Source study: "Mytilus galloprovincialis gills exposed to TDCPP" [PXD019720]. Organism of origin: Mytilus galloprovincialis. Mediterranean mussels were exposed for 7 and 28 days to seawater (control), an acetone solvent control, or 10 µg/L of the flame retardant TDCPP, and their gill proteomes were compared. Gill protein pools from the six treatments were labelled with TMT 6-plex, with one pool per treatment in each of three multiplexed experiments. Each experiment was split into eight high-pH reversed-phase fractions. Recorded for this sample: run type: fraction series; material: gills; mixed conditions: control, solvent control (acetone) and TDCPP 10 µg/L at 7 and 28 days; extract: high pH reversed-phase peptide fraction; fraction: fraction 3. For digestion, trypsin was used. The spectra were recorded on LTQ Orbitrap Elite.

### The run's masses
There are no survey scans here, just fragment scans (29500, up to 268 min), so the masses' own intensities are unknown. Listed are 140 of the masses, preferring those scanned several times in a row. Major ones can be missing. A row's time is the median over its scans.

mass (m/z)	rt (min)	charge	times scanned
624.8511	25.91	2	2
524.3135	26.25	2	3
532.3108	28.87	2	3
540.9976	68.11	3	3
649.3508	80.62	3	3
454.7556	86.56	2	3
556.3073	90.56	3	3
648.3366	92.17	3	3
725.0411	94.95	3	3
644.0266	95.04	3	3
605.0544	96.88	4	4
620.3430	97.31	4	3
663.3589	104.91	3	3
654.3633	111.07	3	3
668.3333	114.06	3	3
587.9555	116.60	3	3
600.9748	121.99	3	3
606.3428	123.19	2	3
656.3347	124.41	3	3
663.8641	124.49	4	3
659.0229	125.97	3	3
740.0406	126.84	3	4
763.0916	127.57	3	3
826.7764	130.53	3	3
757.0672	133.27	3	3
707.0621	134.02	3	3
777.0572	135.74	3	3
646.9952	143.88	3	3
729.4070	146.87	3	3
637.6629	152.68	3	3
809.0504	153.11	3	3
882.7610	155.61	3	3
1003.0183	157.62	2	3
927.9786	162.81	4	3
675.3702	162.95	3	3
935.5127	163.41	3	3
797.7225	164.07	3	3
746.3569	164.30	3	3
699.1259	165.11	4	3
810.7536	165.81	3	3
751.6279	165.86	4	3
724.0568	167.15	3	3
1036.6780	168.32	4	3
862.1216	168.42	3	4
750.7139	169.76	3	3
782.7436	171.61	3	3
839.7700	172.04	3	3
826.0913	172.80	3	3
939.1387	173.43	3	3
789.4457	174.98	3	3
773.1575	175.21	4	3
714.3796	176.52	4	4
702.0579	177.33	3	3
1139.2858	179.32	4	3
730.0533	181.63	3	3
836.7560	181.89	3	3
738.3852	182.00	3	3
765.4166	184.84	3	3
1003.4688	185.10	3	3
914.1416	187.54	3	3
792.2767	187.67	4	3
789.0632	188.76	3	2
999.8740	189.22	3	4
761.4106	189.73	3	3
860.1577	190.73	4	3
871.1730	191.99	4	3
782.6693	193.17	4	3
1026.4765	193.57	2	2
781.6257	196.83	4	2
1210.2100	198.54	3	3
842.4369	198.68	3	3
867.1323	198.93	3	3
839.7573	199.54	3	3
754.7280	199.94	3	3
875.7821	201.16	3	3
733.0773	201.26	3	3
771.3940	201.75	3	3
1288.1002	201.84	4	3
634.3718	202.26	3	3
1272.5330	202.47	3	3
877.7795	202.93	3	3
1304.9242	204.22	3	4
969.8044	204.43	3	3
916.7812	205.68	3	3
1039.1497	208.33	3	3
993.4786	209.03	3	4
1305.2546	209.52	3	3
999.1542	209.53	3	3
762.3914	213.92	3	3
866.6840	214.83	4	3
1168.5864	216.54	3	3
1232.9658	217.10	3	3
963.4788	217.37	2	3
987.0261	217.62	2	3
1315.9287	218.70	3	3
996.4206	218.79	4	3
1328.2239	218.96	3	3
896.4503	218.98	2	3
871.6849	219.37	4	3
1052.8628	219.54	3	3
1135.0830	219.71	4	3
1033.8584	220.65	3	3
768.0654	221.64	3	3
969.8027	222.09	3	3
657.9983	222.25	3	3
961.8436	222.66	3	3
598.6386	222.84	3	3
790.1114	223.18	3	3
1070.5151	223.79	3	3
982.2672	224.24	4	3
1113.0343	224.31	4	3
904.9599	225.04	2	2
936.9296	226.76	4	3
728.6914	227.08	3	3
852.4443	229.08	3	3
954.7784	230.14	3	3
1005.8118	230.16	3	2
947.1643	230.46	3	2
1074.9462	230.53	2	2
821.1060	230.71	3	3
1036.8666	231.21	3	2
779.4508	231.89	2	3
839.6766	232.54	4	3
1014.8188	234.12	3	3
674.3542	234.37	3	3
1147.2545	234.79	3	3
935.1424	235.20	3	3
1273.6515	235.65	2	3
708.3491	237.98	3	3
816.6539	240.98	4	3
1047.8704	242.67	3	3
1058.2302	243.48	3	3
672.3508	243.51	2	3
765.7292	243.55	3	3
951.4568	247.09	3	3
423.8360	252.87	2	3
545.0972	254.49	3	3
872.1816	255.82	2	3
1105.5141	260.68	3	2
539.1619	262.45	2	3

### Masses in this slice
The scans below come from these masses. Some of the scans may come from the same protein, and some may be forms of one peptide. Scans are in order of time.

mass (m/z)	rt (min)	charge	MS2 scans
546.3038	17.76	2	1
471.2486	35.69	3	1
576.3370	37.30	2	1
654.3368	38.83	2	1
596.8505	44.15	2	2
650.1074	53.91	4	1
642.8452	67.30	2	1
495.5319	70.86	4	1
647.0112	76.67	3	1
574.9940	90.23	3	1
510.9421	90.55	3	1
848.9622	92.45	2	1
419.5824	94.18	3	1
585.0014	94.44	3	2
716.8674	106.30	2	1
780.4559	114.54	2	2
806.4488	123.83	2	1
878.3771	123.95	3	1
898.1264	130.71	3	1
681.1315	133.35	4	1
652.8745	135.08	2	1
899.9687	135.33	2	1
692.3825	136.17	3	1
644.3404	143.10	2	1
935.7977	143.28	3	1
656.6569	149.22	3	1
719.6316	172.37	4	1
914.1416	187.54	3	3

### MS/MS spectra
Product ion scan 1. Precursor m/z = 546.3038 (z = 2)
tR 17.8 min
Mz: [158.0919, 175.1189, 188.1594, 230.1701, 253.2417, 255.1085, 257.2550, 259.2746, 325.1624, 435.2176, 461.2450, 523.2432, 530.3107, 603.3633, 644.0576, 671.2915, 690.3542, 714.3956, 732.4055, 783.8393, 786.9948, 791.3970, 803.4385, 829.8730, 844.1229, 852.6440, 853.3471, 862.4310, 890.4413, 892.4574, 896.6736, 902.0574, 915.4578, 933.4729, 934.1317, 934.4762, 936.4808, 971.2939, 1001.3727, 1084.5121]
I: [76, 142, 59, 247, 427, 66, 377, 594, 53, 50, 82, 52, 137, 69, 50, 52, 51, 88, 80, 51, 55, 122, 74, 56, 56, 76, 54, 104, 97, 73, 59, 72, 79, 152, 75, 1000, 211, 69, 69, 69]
Top hit: (tmt)-ATQTTANR
Estimated confidence: 99%
Protein: Integrin beta (MGAL_10B063818, A0A8B6D8N2)
Peaks accounted for: y1 at 175.12 | y4 at 461.25 | y6 at 690.35 | y7 at 791.40 | b3 at 530.31 | b5 at 732.41 | b6 at 803.44 | y1-NH3 at 158.09 | b5-H2O at 714.40 | whole tag at 230.17

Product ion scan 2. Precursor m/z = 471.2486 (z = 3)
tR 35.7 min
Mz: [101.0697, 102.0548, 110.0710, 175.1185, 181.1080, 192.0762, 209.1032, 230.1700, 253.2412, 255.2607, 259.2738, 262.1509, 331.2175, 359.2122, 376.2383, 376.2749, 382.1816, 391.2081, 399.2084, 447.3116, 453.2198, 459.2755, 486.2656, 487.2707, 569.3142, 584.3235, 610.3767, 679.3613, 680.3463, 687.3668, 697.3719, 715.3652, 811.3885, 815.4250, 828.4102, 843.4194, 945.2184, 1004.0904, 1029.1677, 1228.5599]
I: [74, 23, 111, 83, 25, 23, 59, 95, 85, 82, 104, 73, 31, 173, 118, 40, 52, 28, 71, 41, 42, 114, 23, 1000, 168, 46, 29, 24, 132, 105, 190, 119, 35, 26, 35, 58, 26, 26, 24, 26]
Top hit: (tmt)-EQPMQVAHSR
Estimated confidence: 99%
Protein: Tektin (MGAL_10B026084, A0A8B6GHQ1)
Peaks accounted for: y1 at 175.12 | y2 at 262.15 | y3 at 399.21 | y5 at 569.31 | y6 at 697.37 | y7 at 828.41 | b1 at 359.21 | b2 at 487.27 | b3 at 584.32 | b4 at 715.37 | b5 at 843.42 | y3-NH3 at 382.18 | y4-NH3 at 453.22 | y6-H2O at 679.36 | y6-NH3 at 680.35 | y7-NH3 at 811.39 | a1 at 331.22 | a2 at 459.28 | a4 at 687.37 | a5 at 815.43 | int. AH-CO at 181.11 | int. AH at 209.10 | Q immonium at 101.07 | E immonium at 102.05 | H immonium at 110.07 | whole tag at 230.17

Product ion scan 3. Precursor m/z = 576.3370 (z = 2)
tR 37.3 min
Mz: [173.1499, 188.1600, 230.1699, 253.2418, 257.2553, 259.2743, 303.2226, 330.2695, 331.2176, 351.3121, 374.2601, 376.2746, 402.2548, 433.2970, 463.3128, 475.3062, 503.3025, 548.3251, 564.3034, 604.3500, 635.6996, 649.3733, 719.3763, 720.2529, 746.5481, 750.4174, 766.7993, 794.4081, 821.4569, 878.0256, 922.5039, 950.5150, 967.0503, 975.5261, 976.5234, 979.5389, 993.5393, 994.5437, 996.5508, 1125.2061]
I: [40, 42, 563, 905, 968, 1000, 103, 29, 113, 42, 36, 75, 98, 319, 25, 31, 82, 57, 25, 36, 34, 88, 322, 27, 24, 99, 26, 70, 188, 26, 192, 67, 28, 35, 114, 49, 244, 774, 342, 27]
Top hit: (tmt)-TATTDGK(tmt)
Estimated confidence: 99%
Protein: Transcription factor BTF3 (MGAL_10B036827, A0A8B6DZY1)
Peaks accounted for: y1 at 376.27 | y2 at 433.30 | y3 at 548.33 | y4 at 649.37 | y5 at 750.42 | y6 at 821.46 | b1 at 331.22 | b2 at 402.25 | b3 at 503.30 | b4 at 604.35 | b5 at 719.38 | a1 at 303.22 | a2 at 374.26 | a3 at 475.31 | whole tag at 230.17

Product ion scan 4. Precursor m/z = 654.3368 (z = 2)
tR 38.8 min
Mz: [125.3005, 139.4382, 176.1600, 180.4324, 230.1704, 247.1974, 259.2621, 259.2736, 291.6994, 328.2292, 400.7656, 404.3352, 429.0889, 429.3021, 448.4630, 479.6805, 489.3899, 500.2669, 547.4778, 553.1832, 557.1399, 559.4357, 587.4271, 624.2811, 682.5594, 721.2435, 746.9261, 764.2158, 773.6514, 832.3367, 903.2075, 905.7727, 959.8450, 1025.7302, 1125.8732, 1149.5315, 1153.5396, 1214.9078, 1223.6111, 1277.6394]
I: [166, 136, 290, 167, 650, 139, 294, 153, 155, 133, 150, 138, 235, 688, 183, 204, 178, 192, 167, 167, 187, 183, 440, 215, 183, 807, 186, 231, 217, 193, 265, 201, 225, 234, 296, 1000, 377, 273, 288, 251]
Top hit: unidentified

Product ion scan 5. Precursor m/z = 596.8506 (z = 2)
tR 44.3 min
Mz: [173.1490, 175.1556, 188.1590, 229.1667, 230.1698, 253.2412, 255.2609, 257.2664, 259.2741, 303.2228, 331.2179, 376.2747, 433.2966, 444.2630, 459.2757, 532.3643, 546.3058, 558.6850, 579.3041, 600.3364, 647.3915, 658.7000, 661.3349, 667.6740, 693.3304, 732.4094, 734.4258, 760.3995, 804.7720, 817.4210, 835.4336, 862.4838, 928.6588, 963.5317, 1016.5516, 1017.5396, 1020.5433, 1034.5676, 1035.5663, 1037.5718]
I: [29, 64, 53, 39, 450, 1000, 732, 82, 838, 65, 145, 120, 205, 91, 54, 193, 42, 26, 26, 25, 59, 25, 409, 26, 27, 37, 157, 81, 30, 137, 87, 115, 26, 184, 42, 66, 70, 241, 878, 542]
Top hit: (tmt)-TQSDVGK(tmt)
Estimated confidence: 99%
Protein: Tektin (MGAL_10B026084, A0A8B6GHQ1)
Peaks accounted for: y1 at 376.27 | y2 at 433.30 | y3 at 532.36 | y4 at 647.39 | y5 at 734.43 | y6 at 862.48 | b1 at 331.22 | b2 at 459.28 | b3 at 546.31 | b4 at 661.33 | b5 at 760.40 | b6 at 817.42 | a1 at 303.22 | a5 at 732.41 | whole tag at 230.17

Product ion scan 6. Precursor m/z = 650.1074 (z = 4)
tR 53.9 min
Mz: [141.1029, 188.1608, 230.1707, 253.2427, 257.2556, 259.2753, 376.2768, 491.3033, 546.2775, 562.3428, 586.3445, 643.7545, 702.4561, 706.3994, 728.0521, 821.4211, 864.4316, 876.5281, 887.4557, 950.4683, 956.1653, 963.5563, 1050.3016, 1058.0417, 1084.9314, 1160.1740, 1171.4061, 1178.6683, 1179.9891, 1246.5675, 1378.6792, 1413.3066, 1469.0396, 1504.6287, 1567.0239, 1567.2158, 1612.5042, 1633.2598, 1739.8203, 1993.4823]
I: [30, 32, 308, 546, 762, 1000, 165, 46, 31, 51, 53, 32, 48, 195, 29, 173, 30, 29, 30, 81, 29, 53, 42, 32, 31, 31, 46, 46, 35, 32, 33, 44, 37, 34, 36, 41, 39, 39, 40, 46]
Top hit: (tmt)-K(tmt)DSSSPTK(tmt)EEDGSADK(tmt)
Estimated confidence: 99%
Protein: Uncharacterized protein (MGAL_10B093023, A0A8B6CTR6)
Peaks accounted for: y1 at 376.28 | y2 at 491.30 | y3 at 562.34 | y5 at 706.40 | y6 at 821.42 | y7 at 950.47 | b2 at 702.46 | b4 at 876.53 | b5 at 963.56 | whole tag at 230.17

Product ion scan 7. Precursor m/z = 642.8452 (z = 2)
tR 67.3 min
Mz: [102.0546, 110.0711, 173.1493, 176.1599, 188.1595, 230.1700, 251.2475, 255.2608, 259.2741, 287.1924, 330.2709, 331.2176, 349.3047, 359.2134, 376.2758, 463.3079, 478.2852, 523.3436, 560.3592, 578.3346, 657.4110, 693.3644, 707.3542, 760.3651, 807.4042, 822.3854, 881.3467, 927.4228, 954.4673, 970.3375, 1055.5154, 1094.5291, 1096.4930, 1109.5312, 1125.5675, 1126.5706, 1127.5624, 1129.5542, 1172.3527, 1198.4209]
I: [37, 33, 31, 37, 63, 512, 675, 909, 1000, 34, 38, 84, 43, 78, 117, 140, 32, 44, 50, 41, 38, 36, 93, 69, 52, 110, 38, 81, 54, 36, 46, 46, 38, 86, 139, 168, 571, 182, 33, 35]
Top hit: (tmt)-TFNDDSK(tmt)
Estimated confidence: 90%
Protein: Tensin (MGAL_10B015864, A0A8B6H8R7)
Peaks accounted for: y1 at 376.28 | y2 at 463.31 | y3 at 578.33 | y4 at 693.36 | y5 at 807.40 | y6 at 954.47 | b1 at 331.22 | b2 at 478.29 | b4 at 707.35 | b5 at 822.39 | whole tag at 230.17

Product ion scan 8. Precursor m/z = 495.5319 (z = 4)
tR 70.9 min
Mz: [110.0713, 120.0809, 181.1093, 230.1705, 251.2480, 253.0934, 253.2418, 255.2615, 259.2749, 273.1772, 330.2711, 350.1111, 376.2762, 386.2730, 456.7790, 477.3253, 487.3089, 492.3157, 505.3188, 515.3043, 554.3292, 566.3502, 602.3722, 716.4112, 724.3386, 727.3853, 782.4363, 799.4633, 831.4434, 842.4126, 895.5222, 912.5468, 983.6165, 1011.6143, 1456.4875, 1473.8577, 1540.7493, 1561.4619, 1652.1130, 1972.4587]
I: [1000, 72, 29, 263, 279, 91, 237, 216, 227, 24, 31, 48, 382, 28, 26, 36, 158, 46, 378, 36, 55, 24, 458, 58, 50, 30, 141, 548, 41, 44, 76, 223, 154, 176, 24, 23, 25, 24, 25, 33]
Top hit: (tmt)-RQGIDLVHDNPEK(tmt)
Estimated confidence: 99%
Protein: Tektin (MGAL_10B026084, A0A8B6GHQ1)
Peaks accounted for: y1 at 376.28 | y2 at 505.32 | y3 at 602.37 | y4 at 716.41 | y5 at 831.44 | b1 at 386.27 | b5 at 799.46 | b6 at 912.55 | b6^2 at 456.78 | b7 at 1011.61 | y2-H2O at 487.31 | b3-NH3 at 554.33 | b5-NH3 at 782.44 | b6-NH3 at 895.52 | a7 at 983.62 | int. HD at 253.09 | H immonium at 110.07 | whole tag at 230.17

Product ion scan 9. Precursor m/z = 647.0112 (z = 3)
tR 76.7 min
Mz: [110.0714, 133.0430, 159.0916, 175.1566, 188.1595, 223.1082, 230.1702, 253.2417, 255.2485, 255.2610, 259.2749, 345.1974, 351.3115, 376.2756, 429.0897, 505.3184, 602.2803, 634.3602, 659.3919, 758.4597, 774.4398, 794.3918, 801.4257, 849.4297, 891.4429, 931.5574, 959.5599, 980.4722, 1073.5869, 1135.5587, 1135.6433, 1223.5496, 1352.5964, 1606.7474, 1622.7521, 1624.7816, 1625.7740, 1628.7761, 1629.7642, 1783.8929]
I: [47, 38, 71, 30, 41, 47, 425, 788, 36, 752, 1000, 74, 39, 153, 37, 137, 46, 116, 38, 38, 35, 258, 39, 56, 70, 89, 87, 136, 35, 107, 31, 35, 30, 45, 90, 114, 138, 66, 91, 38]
Top hit: (tmt)-K(tmt)ENEWC(cam)EEK(tmt)
Estimated confidence: 99%
Protein: S-phase kinase-associated protein 1 (MGAL_10B091000, A0A8B6F7R2)
Peaks accounted for: y1 at 376.28 | y2 at 505.32 | y3 at 634.36 | y4 at 794.39 | y5 at 980.47 | y7 at 1223.55 | y8 at 1352.60 | b4 at 959.56 | a4 at 931.56 | C(cam) immonium at 133.04 | W immonium at 159.09 | whole tag at 230.17

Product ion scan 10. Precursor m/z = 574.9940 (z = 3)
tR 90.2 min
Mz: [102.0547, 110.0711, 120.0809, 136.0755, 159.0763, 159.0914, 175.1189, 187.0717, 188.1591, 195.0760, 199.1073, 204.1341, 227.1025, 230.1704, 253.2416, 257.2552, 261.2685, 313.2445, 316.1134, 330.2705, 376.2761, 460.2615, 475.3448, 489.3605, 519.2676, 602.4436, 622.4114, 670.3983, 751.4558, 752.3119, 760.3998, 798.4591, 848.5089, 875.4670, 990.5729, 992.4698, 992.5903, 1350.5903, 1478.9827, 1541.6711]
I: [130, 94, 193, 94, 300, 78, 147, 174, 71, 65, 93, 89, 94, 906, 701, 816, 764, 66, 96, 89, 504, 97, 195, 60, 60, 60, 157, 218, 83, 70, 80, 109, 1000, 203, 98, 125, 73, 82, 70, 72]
Top hit: DAETTK(tmt)PEFVK(tmt)
Estimated confidence: 99%
Protein: Adenylate kinase (MGAL_10B025828, A0A8B6CT20)
Peaks accounted for: y1 at 376.28 | y2 at 475.34 | y3 at 622.41 | y4 at 751.46 | y5 at 848.51 | b2 at 187.07 | b3 at 316.11 | b6 at 875.47 | a2 at 159.08 | E immonium at 102.05 | F immonium at 120.08 | whole tag at 230.17

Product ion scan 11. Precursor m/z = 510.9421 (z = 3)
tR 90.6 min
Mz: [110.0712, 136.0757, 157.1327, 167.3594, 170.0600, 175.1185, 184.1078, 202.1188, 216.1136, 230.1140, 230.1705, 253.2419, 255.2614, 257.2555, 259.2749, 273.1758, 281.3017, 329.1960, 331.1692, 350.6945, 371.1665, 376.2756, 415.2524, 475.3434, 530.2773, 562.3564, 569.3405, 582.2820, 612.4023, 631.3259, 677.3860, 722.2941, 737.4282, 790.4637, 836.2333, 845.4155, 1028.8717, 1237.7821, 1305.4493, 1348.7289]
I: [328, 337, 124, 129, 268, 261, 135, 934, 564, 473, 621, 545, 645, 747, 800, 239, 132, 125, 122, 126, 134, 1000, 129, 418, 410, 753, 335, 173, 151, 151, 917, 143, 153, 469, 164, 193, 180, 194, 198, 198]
Top hit: (tmt)-ANDTYPAPSPLR
Estimated confidence: 90%
Protein: Tektin (MGAL_10B026084, A0A8B6GHQ1)
Peaks accounted for: y1 at 175.12 | y5 at 569.34 | y7 at 737.43 | b2 at 415.25 | b3 at 530.28 | b4 at 631.33 | Y immonium at 136.08 | whole tag at 230.17

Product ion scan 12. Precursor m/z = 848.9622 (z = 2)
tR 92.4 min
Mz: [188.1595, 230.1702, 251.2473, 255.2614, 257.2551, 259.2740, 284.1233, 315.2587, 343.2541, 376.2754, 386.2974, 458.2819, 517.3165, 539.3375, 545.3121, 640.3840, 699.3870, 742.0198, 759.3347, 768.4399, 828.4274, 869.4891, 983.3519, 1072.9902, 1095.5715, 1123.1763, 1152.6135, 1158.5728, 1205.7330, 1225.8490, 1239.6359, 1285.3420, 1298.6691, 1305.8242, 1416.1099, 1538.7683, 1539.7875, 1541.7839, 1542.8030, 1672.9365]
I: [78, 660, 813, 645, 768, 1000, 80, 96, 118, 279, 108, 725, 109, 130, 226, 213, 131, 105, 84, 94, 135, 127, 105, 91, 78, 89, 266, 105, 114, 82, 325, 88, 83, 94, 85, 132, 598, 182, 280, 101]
Top hit: (tmt)-LDSPGETQTYK(tmt)
Estimated confidence: 99%
Protein: Sulfide:quinone oxidoreductase, mitochondrial (MGAL_10B058865, A0A8B6HA03)
Peaks accounted for: y1 at 376.28 | y2 at 539.34 | y3 at 640.38 | y4 at 768.44 | y5 at 869.49 | y8 at 1152.61 | y9 at 1239.64 | b1 at 343.25 | b2 at 458.28 | b3 at 545.31 | b5 at 699.39 | b6 at 828.43 | b9 at 1158.57 | a1 at 315.26 | a3 at 517.32 | int. PGE at 284.12 | whole tag at 230.17

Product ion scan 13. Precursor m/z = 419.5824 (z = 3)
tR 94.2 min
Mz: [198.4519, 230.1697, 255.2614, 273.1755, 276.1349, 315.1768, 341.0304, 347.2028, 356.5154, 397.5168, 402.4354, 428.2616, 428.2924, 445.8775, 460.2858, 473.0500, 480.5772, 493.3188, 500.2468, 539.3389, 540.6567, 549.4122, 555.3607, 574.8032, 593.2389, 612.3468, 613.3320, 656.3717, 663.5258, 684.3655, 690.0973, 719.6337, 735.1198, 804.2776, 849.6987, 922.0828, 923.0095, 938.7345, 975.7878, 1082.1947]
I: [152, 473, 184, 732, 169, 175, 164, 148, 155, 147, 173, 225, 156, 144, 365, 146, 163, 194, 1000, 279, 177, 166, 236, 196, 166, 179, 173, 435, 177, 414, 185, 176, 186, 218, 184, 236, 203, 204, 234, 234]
Top hit: LRDDIALLTAR
Estimated confidence: 99%
Protein: Mitochondria-eating protein (MGAL_10B062351, A0A8B6E8G2)
Peaks accounted for: y3 at 347.20 | y4 at 460.29 | b4 at 500.25 | b5 at 613.33 | b6 at 684.37 | y5-H2O at 555.36 | a6 at 656.37

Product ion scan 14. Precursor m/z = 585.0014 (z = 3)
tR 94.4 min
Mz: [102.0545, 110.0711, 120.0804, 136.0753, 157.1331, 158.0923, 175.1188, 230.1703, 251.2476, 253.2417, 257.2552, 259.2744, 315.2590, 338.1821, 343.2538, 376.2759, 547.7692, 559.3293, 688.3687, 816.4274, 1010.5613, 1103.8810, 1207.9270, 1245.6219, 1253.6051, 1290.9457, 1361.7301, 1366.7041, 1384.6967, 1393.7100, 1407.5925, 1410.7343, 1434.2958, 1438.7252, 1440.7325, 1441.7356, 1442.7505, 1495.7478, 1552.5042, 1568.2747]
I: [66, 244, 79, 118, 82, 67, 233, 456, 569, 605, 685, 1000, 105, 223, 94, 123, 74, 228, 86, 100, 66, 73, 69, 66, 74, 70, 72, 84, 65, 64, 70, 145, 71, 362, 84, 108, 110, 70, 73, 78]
Top hit: (tmt)-ITDEQLK(tmt)EYR
Estimated confidence: 95%
Protein: Sulfhydryl light chain (MGAL_10B068363, A0A8B6GZU4)
Peaks accounted for: y1 at 175.12 | y2 at 338.18 | y9 at 1410.73 | b1 at 343.25 | b3 at 559.33 | b4 at 688.37 | b5 at 816.43 | y1-NH3 at 158.09 | y9-NH3 at 1393.71 | a1 at 315.26 | E immonium at 102.05 | Y immonium at 136.08 | whole tag at 230.17

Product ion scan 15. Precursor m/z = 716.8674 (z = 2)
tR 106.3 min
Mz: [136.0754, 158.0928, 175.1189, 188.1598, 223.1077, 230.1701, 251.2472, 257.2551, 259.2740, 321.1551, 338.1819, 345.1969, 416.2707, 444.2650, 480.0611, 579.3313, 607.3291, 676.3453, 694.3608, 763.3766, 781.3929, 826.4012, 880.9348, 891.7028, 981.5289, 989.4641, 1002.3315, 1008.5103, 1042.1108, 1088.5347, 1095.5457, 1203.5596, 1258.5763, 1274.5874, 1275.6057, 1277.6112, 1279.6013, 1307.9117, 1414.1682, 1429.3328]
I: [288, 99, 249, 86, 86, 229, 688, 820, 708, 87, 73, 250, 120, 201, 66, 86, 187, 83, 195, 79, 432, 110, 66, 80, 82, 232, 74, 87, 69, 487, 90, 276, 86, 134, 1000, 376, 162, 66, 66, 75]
Top hit: (tmt)-DVYSSLNSYR
Estimated confidence: 99%
Protein: Mitochondria-eating protein (MGAL_10B062351, A0A8B6E8G2)
Peaks accounted for: y1 at 175.12 | y2 at 338.18 | y7 at 826.40 | y8 at 989.46 | y9 at 1088.53 | b1 at 345.20 | b2 at 444.27 | b3 at 607.33 | b4 at 694.36 | b5 at 781.39 | b7 at 1008.51 | b8 at 1095.55 | y1-NH3 at 158.09 | y2-NH3 at 321.16 | b4-H2O at 676.35 | b5-H2O at 763.38 | a2 at 416.27 | a3 at 579.33 | Y immonium at 136.08 | whole tag at 230.17

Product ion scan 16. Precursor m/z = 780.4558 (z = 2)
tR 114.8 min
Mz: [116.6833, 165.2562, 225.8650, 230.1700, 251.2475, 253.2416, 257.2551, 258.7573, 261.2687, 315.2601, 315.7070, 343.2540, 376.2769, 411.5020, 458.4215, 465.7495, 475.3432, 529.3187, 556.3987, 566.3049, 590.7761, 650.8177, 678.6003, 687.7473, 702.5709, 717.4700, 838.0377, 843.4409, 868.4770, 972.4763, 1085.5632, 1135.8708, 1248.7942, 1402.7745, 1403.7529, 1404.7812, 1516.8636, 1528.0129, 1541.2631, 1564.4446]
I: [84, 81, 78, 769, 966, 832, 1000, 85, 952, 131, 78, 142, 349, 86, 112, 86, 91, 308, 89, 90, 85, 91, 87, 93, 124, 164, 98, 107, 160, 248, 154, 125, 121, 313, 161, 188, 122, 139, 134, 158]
Top hit: (tmt)-LADAQDEIVK(tmt)
Estimated confidence: 99%
Protein: Mitochondria-eating protein (MGAL_10B062351, A0A8B6E8G2)
Peaks accounted for: y1 at 376.28 | y2 at 475.34 | y4 at 717.47 | b1 at 343.25 | b3 at 529.32 | b6 at 843.44 | b7 at 972.48 | b8 at 1085.56 | a1 at 315.26 | whole tag at 230.17

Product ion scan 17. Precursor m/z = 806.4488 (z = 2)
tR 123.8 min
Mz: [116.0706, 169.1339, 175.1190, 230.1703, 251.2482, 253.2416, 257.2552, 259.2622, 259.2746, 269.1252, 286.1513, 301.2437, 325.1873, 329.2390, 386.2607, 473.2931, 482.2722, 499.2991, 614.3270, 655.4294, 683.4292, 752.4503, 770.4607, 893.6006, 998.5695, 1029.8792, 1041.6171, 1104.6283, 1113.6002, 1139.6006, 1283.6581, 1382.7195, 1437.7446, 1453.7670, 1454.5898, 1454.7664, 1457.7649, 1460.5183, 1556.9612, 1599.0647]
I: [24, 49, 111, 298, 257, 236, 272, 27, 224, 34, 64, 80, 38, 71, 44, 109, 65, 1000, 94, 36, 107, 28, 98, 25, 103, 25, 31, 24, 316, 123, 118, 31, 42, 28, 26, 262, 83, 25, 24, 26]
Top hit: (tmt)-VGSPLSIDDPVQR
Estimated confidence: 99%
Protein: Mitochondria-eating protein (MGAL_10B062351, A0A8B6E8G2)
Peaks accounted for: y1 at 175.12 | y4 at 499.30 | y5 at 614.33 | y10 at 1139.60 | y12 at 1283.66 | b1 at 329.24 | b2 at 386.26 | b3 at 473.29 | b5 at 683.43 | b6 at 770.46 | b8 at 998.57 | b9 at 1113.60 | y2-NH3 at 286.15 | y4-NH3 at 482.27 | b6-H2O at 752.45 | a1 at 301.24 | int. PVQ at 325.19 | whole tag at 230.17

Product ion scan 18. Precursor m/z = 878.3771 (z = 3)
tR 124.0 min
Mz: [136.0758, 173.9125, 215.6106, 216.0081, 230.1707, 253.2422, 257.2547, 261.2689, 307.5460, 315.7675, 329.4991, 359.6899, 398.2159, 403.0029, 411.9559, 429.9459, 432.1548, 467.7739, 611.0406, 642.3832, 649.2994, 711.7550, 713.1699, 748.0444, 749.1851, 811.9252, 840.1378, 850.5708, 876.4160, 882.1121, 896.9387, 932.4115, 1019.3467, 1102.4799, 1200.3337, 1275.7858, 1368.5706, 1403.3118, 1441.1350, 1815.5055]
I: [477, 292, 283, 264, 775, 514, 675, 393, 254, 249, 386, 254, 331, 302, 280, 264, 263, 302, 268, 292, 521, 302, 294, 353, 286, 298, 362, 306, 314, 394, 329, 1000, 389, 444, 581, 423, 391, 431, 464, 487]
Top hit: (tmt)-C(cam)VC(cam)PADYTGDYC(cam)EC(cam)YNK(tmt)
Estimated confidence: 90%
Protein: Integrin beta (MGAL_10B063818, A0A8B6D8N2)
Peaks accounted for: y6 at 1102.48 | b3 at 649.30 | b6 at 932.41 | b10 at 1368.57 | Y immonium at 136.08 | whole tag at 230.17

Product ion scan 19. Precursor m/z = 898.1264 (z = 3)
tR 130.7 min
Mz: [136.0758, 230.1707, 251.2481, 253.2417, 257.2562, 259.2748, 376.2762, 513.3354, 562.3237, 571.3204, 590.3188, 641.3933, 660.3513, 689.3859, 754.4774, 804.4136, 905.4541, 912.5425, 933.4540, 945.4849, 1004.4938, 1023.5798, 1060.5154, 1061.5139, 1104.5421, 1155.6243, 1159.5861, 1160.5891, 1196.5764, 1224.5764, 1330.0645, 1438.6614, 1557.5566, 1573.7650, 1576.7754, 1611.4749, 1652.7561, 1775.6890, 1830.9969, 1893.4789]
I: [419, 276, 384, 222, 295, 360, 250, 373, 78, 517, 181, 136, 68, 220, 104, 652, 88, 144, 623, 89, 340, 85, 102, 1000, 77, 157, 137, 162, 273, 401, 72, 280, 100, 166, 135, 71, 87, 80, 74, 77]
Top hit: (tmt)-SC(cam)LVDEAGYVDVDQGTLQHK(tmt)
Estimated confidence: 99%
Protein: Sulfide:quinone oxidoreductase, mitochondrial (MGAL_10B058865, A0A8B6HA03)
Peaks accounted for: y1 at 376.28 | y2 at 513.34 | y3 at 641.39 | y4 at 754.48 | y6 at 912.54 | y8 at 1155.62 | b3 at 590.32 | b4 at 689.39 | b5 at 804.41 | b6 at 933.45 | b7 at 1004.49 | b8 at 1061.51 | b9 at 1224.58 | b11 at 1438.66 | b13 at 1652.76 | y7-NH3 at 1023.58 | a3 at 562.32 | a6 at 905.45 | a9 at 1196.58 | Y immonium at 136.08 | whole tag at 230.17

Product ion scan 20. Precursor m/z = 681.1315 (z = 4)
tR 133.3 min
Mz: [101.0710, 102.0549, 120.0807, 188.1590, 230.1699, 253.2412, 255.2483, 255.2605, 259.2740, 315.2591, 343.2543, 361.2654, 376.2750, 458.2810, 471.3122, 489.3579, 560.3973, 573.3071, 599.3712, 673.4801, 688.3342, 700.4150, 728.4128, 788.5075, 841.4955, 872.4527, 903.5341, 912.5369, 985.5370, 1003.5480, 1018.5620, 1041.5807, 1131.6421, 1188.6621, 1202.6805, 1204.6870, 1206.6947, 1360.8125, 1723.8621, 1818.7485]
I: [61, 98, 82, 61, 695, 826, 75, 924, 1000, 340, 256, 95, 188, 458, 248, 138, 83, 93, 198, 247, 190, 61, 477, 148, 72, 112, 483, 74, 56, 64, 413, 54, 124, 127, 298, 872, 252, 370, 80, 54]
Top hit: (tmt)-IQQEIAEFEEQRK(tmt)EEK(tmt)
Estimated confidence: 99%
Protein: Troponin T, fast skeletal muscle (MGAL_10B040486, A0A8B6H9B9)
Peaks accounted for: y1 at 376.28 | b1 at 343.25 | b2 at 471.31 | b3 at 599.37 | b4 at 728.41 | b5 at 841.50 | b6 at 912.54 | b7 at 1041.58 | a1 at 315.26 | a4 at 700.42 | Q immonium at 101.07 | E immonium at 102.05 | F immonium at 120.08 | whole tag at 230.17

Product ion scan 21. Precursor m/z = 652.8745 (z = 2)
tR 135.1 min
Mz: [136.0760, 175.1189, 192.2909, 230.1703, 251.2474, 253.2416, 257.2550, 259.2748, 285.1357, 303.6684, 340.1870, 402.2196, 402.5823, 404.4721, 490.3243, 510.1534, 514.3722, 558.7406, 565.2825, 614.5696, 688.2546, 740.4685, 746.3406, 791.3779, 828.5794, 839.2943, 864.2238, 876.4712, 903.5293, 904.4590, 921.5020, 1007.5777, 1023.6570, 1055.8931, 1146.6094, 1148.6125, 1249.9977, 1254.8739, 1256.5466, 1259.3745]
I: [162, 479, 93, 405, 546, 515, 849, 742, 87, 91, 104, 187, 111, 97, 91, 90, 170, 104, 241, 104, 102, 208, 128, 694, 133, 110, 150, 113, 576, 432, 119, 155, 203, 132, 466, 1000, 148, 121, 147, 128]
Top hit: (tmt)-GDYPELLIR
Estimated confidence: 99%
Protein: ER membrane protein complex subunit 1 (MGAL_10B057739, A0A8B6GS44)
Peaks accounted for: y1 at 175.12 | y4 at 514.37 | y6 at 740.47 | y7 at 903.53 | b2 at 402.22 | b3 at 565.28 | b5 at 791.38 | b6 at 904.46 | a6 at 876.47 | int. PEL at 340.19 | Y immonium at 136.08 | whole tag at 230.17

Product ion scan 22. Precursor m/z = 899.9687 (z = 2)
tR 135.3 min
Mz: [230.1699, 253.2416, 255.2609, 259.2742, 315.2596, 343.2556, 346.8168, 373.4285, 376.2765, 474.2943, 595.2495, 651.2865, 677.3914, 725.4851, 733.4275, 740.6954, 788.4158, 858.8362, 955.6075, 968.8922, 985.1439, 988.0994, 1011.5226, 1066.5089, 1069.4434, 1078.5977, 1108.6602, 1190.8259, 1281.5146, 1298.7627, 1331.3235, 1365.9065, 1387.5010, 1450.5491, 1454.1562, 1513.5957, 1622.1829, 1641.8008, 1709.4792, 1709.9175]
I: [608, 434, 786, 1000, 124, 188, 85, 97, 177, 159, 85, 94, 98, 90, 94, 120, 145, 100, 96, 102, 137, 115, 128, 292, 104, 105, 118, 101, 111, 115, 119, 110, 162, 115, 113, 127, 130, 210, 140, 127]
Top hit: (tmt)-LMGEQYDLEDK(tmt)
Estimated confidence: 99%
Protein: Troponin T, fast skeletal muscle (MGAL_10B040486, A0A8B6H9B9)
Peaks accounted for: y1 at 376.28 | y4 at 733.43 | y6 at 1011.52 | b1 at 343.26 | b2 at 474.29 | b5 at 788.42 | b7 at 1066.51 | a1 at 315.26 | whole tag at 230.17

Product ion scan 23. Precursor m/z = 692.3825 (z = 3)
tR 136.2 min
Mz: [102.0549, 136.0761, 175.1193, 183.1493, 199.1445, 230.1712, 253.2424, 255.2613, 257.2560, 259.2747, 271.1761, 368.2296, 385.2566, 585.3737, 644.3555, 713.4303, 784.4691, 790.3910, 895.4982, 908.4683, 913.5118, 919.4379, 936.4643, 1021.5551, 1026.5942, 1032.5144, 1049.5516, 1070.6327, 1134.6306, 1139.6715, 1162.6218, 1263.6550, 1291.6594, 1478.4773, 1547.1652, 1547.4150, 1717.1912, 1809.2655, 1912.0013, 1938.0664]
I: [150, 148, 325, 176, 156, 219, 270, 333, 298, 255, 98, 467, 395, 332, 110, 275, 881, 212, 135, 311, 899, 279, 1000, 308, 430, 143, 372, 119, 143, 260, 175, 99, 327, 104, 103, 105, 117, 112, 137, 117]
Top hit: (tmt)-REEYELLEAQSIPLR
Estimated confidence: 99%
Protein: Adenylate kinase (MGAL_10B025828, A0A8B6CT20)
Peaks accounted for: y1 at 175.12 | y3 at 385.26 | y5 at 585.37 | y6 at 713.43 | y7 at 784.47 | y8 at 913.51 | y9 at 1026.59 | y10 at 1139.67 | b3 at 644.36 | b5 at 936.46 | b6 at 1049.55 | b7 at 1162.62 | y2-NH3 at 271.18 | y3-NH3 at 368.23 | y8-H2O at 895.50 | b4-NH3 at 790.39 | b5-NH3 at 919.44 | b6-NH3 at 1032.51 | a5 at 908.47 | a6 at 1021.56 | a7 at 1134.63 | E immonium at 102.05 | Y immonium at 136.08 | whole tag at 230.17

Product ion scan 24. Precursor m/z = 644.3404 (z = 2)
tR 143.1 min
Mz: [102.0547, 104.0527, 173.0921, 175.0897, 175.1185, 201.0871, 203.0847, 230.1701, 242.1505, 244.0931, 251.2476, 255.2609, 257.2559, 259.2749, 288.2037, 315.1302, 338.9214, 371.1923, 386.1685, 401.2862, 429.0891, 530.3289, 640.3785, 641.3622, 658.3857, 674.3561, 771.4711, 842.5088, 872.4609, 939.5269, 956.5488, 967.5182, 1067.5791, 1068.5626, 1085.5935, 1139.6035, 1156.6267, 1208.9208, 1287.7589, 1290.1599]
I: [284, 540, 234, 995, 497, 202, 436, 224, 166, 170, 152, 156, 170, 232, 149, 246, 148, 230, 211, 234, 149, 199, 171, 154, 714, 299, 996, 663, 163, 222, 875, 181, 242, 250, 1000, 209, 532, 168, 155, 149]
Top hit: MAENALQELLR
Estimated confidence: 99%
Protein: Tektin (MGAL_10B026084, A0A8B6GHQ1)
Peaks accounted for: y1 at 175.12 | y2 at 288.20 | y3 at 401.29 | y4 at 530.33 | y5 at 658.39 | y6 at 771.47 | y7 at 842.51 | y8 at 956.55 | y9 at 1085.59 | y10 at 1156.63 | b2 at 203.08 | y5-H2O at 640.38 | y5-NH3 at 641.36 | y8-NH3 at 939.53 | y9-H2O at 1067.58 | y9-NH3 at 1068.56 | y10-NH3 at 1139.60 | a2 at 175.09 | int. AE-CO at 173.09 | int. AE at 201.09 | int. LQ at 242.15 | int. EN at 244.09 | int. AEN at 315.13 | int. LQE at 371.19 | int. AENA at 386.17 | E immonium at 102.05 | M immonium at 104.05

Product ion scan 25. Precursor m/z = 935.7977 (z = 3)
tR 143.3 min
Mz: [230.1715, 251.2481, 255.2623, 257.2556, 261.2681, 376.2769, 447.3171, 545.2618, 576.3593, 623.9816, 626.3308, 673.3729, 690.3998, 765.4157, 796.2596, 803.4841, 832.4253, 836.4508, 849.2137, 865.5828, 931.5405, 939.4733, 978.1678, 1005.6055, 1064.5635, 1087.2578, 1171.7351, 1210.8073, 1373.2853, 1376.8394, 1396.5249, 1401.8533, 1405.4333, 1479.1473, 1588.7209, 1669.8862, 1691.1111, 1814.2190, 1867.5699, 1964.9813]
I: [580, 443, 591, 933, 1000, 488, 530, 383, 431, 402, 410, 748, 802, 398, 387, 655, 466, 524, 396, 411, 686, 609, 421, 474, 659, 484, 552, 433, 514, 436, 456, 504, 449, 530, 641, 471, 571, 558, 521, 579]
Top hit: (tmt)-TEVNHETDNMMTEIGALNEAK(tmt)
Estimated confidence: 90%
Protein: Tektin (MGAL_10B026084, A0A8B6GHQ1)
Peaks accounted for: y1 at 376.28 | y2 at 447.32 | y3 at 576.36 | y4 at 690.40 | y5 at 803.48 | y7 at 931.54 | b4 at 673.37 | b6 at 939.47 | whole tag at 230.17

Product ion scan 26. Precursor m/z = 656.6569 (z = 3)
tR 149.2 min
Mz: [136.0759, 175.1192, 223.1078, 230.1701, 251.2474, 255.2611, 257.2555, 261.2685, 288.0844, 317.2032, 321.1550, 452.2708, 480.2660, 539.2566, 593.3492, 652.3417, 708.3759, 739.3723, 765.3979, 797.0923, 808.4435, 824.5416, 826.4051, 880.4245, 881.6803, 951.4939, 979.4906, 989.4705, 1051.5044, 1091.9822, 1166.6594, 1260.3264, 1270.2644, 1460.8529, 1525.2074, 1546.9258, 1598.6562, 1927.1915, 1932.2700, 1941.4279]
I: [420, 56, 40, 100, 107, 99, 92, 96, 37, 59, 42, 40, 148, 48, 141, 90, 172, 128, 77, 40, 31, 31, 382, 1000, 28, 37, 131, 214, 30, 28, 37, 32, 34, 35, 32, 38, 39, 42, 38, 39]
Against scan 15, the neutral mass is about 535.23 Da heavier. Shared peaks include scan 15's y1, y7 and y8. Moved by the same mass: that scan's b1 to 880.42 (b6 here), b2 to 979.49 (b7 here).
Top hit: (tmt)-SYLDGDVYSSLNSYR
Estimated confidence: 99%
Protein: Mitochondria-eating protein (MGAL_10B062351, A0A8B6E8G2)
Peaks accounted for: y1 at 175.12 | y4 at 539.26 | y5 at 652.34 | y6 at 739.37 | y7 at 826.41 | y8 at 989.47 | b1 at 317.20 | b2 at 480.27 | b3 at 593.35 | b4 at 708.38 | b5 at 765.40 | b6 at 880.42 | b7 at 979.49 | y2-NH3 at 321.16 | a2 at 452.27 | a7 at 951.49 | int. DGD at 288.08 | Y immonium at 136.08 | whole tag at 230.17

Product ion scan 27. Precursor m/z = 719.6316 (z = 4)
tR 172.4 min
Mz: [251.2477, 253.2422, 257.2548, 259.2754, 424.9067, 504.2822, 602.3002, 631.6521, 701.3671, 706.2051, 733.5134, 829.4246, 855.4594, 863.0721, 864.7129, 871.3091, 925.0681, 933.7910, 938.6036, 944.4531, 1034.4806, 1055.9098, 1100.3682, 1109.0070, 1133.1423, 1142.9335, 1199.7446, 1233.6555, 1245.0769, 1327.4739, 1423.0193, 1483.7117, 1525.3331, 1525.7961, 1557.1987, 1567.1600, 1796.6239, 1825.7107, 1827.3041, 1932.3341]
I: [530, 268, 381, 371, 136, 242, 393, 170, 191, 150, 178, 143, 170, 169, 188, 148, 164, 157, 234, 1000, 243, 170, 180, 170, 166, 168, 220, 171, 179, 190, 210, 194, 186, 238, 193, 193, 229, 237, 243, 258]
Top hit: (tmt)-ENEVQDLRDELLDTK(tmt)DELSR
Estimated confidence: 90%
Protein: Mitochondria-eating protein (MGAL_10B062351, A0A8B6E8G2)
Peaks accounted for: y4 at 504.28 | b3 at 602.30 | b4 at 701.37 | b5 at 829.42 | b6 at 944.45

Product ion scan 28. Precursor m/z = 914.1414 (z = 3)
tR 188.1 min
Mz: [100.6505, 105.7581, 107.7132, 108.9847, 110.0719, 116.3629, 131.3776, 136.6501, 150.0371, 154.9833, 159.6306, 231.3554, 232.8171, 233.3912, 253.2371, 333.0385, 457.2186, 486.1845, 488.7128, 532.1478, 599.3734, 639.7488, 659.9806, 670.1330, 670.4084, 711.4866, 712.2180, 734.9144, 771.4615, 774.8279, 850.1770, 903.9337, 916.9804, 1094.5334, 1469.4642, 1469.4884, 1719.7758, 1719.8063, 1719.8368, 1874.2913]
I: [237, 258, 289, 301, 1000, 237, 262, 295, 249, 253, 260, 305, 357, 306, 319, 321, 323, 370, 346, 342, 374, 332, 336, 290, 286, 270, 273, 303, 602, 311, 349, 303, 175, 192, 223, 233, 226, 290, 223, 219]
Top hit: (tmt)-ANLAATHIGPETLEEAVQDYVNR
Estimated confidence: 60%
Other candidates: none of these, 40%
Protein: Mitochondria-eating protein (MGAL_10B062351, A0A8B6E8G2), if the peptide is right
Peaks accounted for: y15 at 1719.81 | b4 at 599.37 | b5 at 670.41 | b6 at 771.46 | H immonium at 110.07

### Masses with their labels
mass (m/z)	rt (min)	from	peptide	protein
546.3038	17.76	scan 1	(tmt)-ATQTTANR	Integrin beta (A0A8B6D8N2)
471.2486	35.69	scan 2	(tmt)-EQPMQVAHSR	Tektin (A0A8B6GHQ1)
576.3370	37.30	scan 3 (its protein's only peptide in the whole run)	(tmt)-TATTDGK(tmt)	Transcription factor BTF3 (A0A8B6DZY1) (rests on one peptide)
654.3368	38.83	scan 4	unassigned	-
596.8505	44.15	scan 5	(tmt)-TQSDVGK(tmt)	Tektin (A0A8B6GHQ1)
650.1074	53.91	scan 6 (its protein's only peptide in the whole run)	(tmt)-K(tmt)DSSSPTK(tmt)EEDGSADK(tmt)	Uncharacterized protein (A0A8B6CTR6) (rests on one peptide)
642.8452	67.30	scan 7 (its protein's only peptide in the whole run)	(tmt)-TFNDDSK(tmt)	Tensin (A0A8B6H8R7) (rests on one peptide)
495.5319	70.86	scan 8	(tmt)-RQGIDLVHDNPEK(tmt)	Tektin (A0A8B6GHQ1)
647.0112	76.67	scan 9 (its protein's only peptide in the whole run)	(tmt)-K(tmt)ENEWC(cam)EEK(tmt)	S-phase kinase-associated protein 1 (A0A8B6F7R2) (rests on one peptide)
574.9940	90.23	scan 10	DAETTK(tmt)PEFVK(tmt)	Adenylate kinase (A0A8B6CT20)
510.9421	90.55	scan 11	(tmt)-ANDTYPAPSPLR	Tektin (A0A8B6GHQ1)
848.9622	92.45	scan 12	(tmt)-LDSPGETQTYK(tmt)	Sulfide:quinone oxidoreductase, mitochondrial (A0A8B6HA03)
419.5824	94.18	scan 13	LRDDIALLTAR	Mitochondria-eating protein (A0A8B6E8G2)
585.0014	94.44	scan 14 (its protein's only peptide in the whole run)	(tmt)-ITDEQLK(tmt)EYR	Sulfhydryl light chain (A0A8B6GZU4) (rests on one peptide)
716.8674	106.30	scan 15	(tmt)-DVYSSLNSYR	Mitochondria-eating protein (A0A8B6E8G2)
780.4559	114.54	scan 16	(tmt)-LADAQDEIVK(tmt)	Mitochondria-eating protein (A0A8B6E8G2)
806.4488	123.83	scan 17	(tmt)-VGSPLSIDDPVQR	Mitochondria-eating protein (A0A8B6E8G2)
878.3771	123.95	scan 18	(tmt)-C(cam)VC(cam)PADYTGDYC(cam)EC(cam)YNK(tmt)	Integrin beta (A0A8B6D8N2)
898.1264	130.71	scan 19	(tmt)-SC(cam)LVDEAGYVDVDQGTLQHK(tmt)	Sulfide:quinone oxidoreductase, mitochondrial (A0A8B6HA03)
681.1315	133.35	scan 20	(tmt)-IQQEIAEFEEQRK(tmt)EEK(tmt)	Troponin T, fast skeletal muscle (A0A8B6H9B9)
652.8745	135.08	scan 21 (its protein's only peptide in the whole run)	(tmt)-GDYPELLIR	ER membrane protein complex subunit 1 (A0A8B6GS44) (rests on one peptide)
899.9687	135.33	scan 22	(tmt)-LMGEQYDLEDK(tmt)	Troponin T, fast skeletal muscle (A0A8B6H9B9)
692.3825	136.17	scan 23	(tmt)-REEYELLEAQSIPLR	Adenylate kinase (A0A8B6CT20)
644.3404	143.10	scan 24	MAENALQELLR	Tektin (A0A8B6GHQ1)
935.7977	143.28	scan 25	(tmt)-TEVNHETDNMMTEIGALNEAK(tmt)	Tektin (A0A8B6GHQ1)
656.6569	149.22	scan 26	(tmt)-SYLDGDVYSSLNSYR	Mitochondria-eating protein (A0A8B6E8G2)
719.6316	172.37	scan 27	(tmt)-ENEVQDLRDELLDTK(tmt)DELSR	Mitochondria-eating protein (A0A8B6E8G2)
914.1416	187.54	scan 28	(tmt)-ANLAATHIGPETLEEAVQDYVNR (uncertain)	Mitochondria-eating protein (A0A8B6E8G2), if the peptide is right

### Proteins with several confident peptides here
- Scans 1 and 18: 2 peptides of Integrin beta (MGAL_10B063818, A0A8B6D8N2). These scans cover residues 415-422 and 723-739 of its 993 residues.
- Scans 2, 5, 8, 11, 24 and 25: 6 peptides of Tektin (MGAL_10B026084, A0A8B6GHQ1). These scans cover residues 73-84, 190-196, 210-230, 257-269, 442-451 and 492-502 of its 541 residues.
- Scans 10 and 23: 2 peptides of Adenylate kinase (MGAL_10B025828, A0A8B6CT20). These scans cover residues 74-84 and 656-670 of its 712 residues.
- Scans 12 and 19: 2 peptides of Sulfide:quinone oxidoreductase, mitochondrial (MGAL_10B058865, A0A8B6HA03). These scans cover residues 265-275 and 294-313 of its 446 residues.
- Scans 13, 15, 16, 17, 26 and 27: 6 peptides of Mitochondria-eating protein (MGAL_10B062351, A0A8B6E8G2). These scans cover residues 134-153, 203-213, 244-253, 283-297 and 302-314 of its 809 residues. Scan 28 may belong here too.
- Scans 20 and 22: 2 peptides of Troponin T, fast skeletal muscle (MGAL_10B040486, A0A8B6H9B9). These scans cover residues 42-57 and 203-213 of its 319 residues.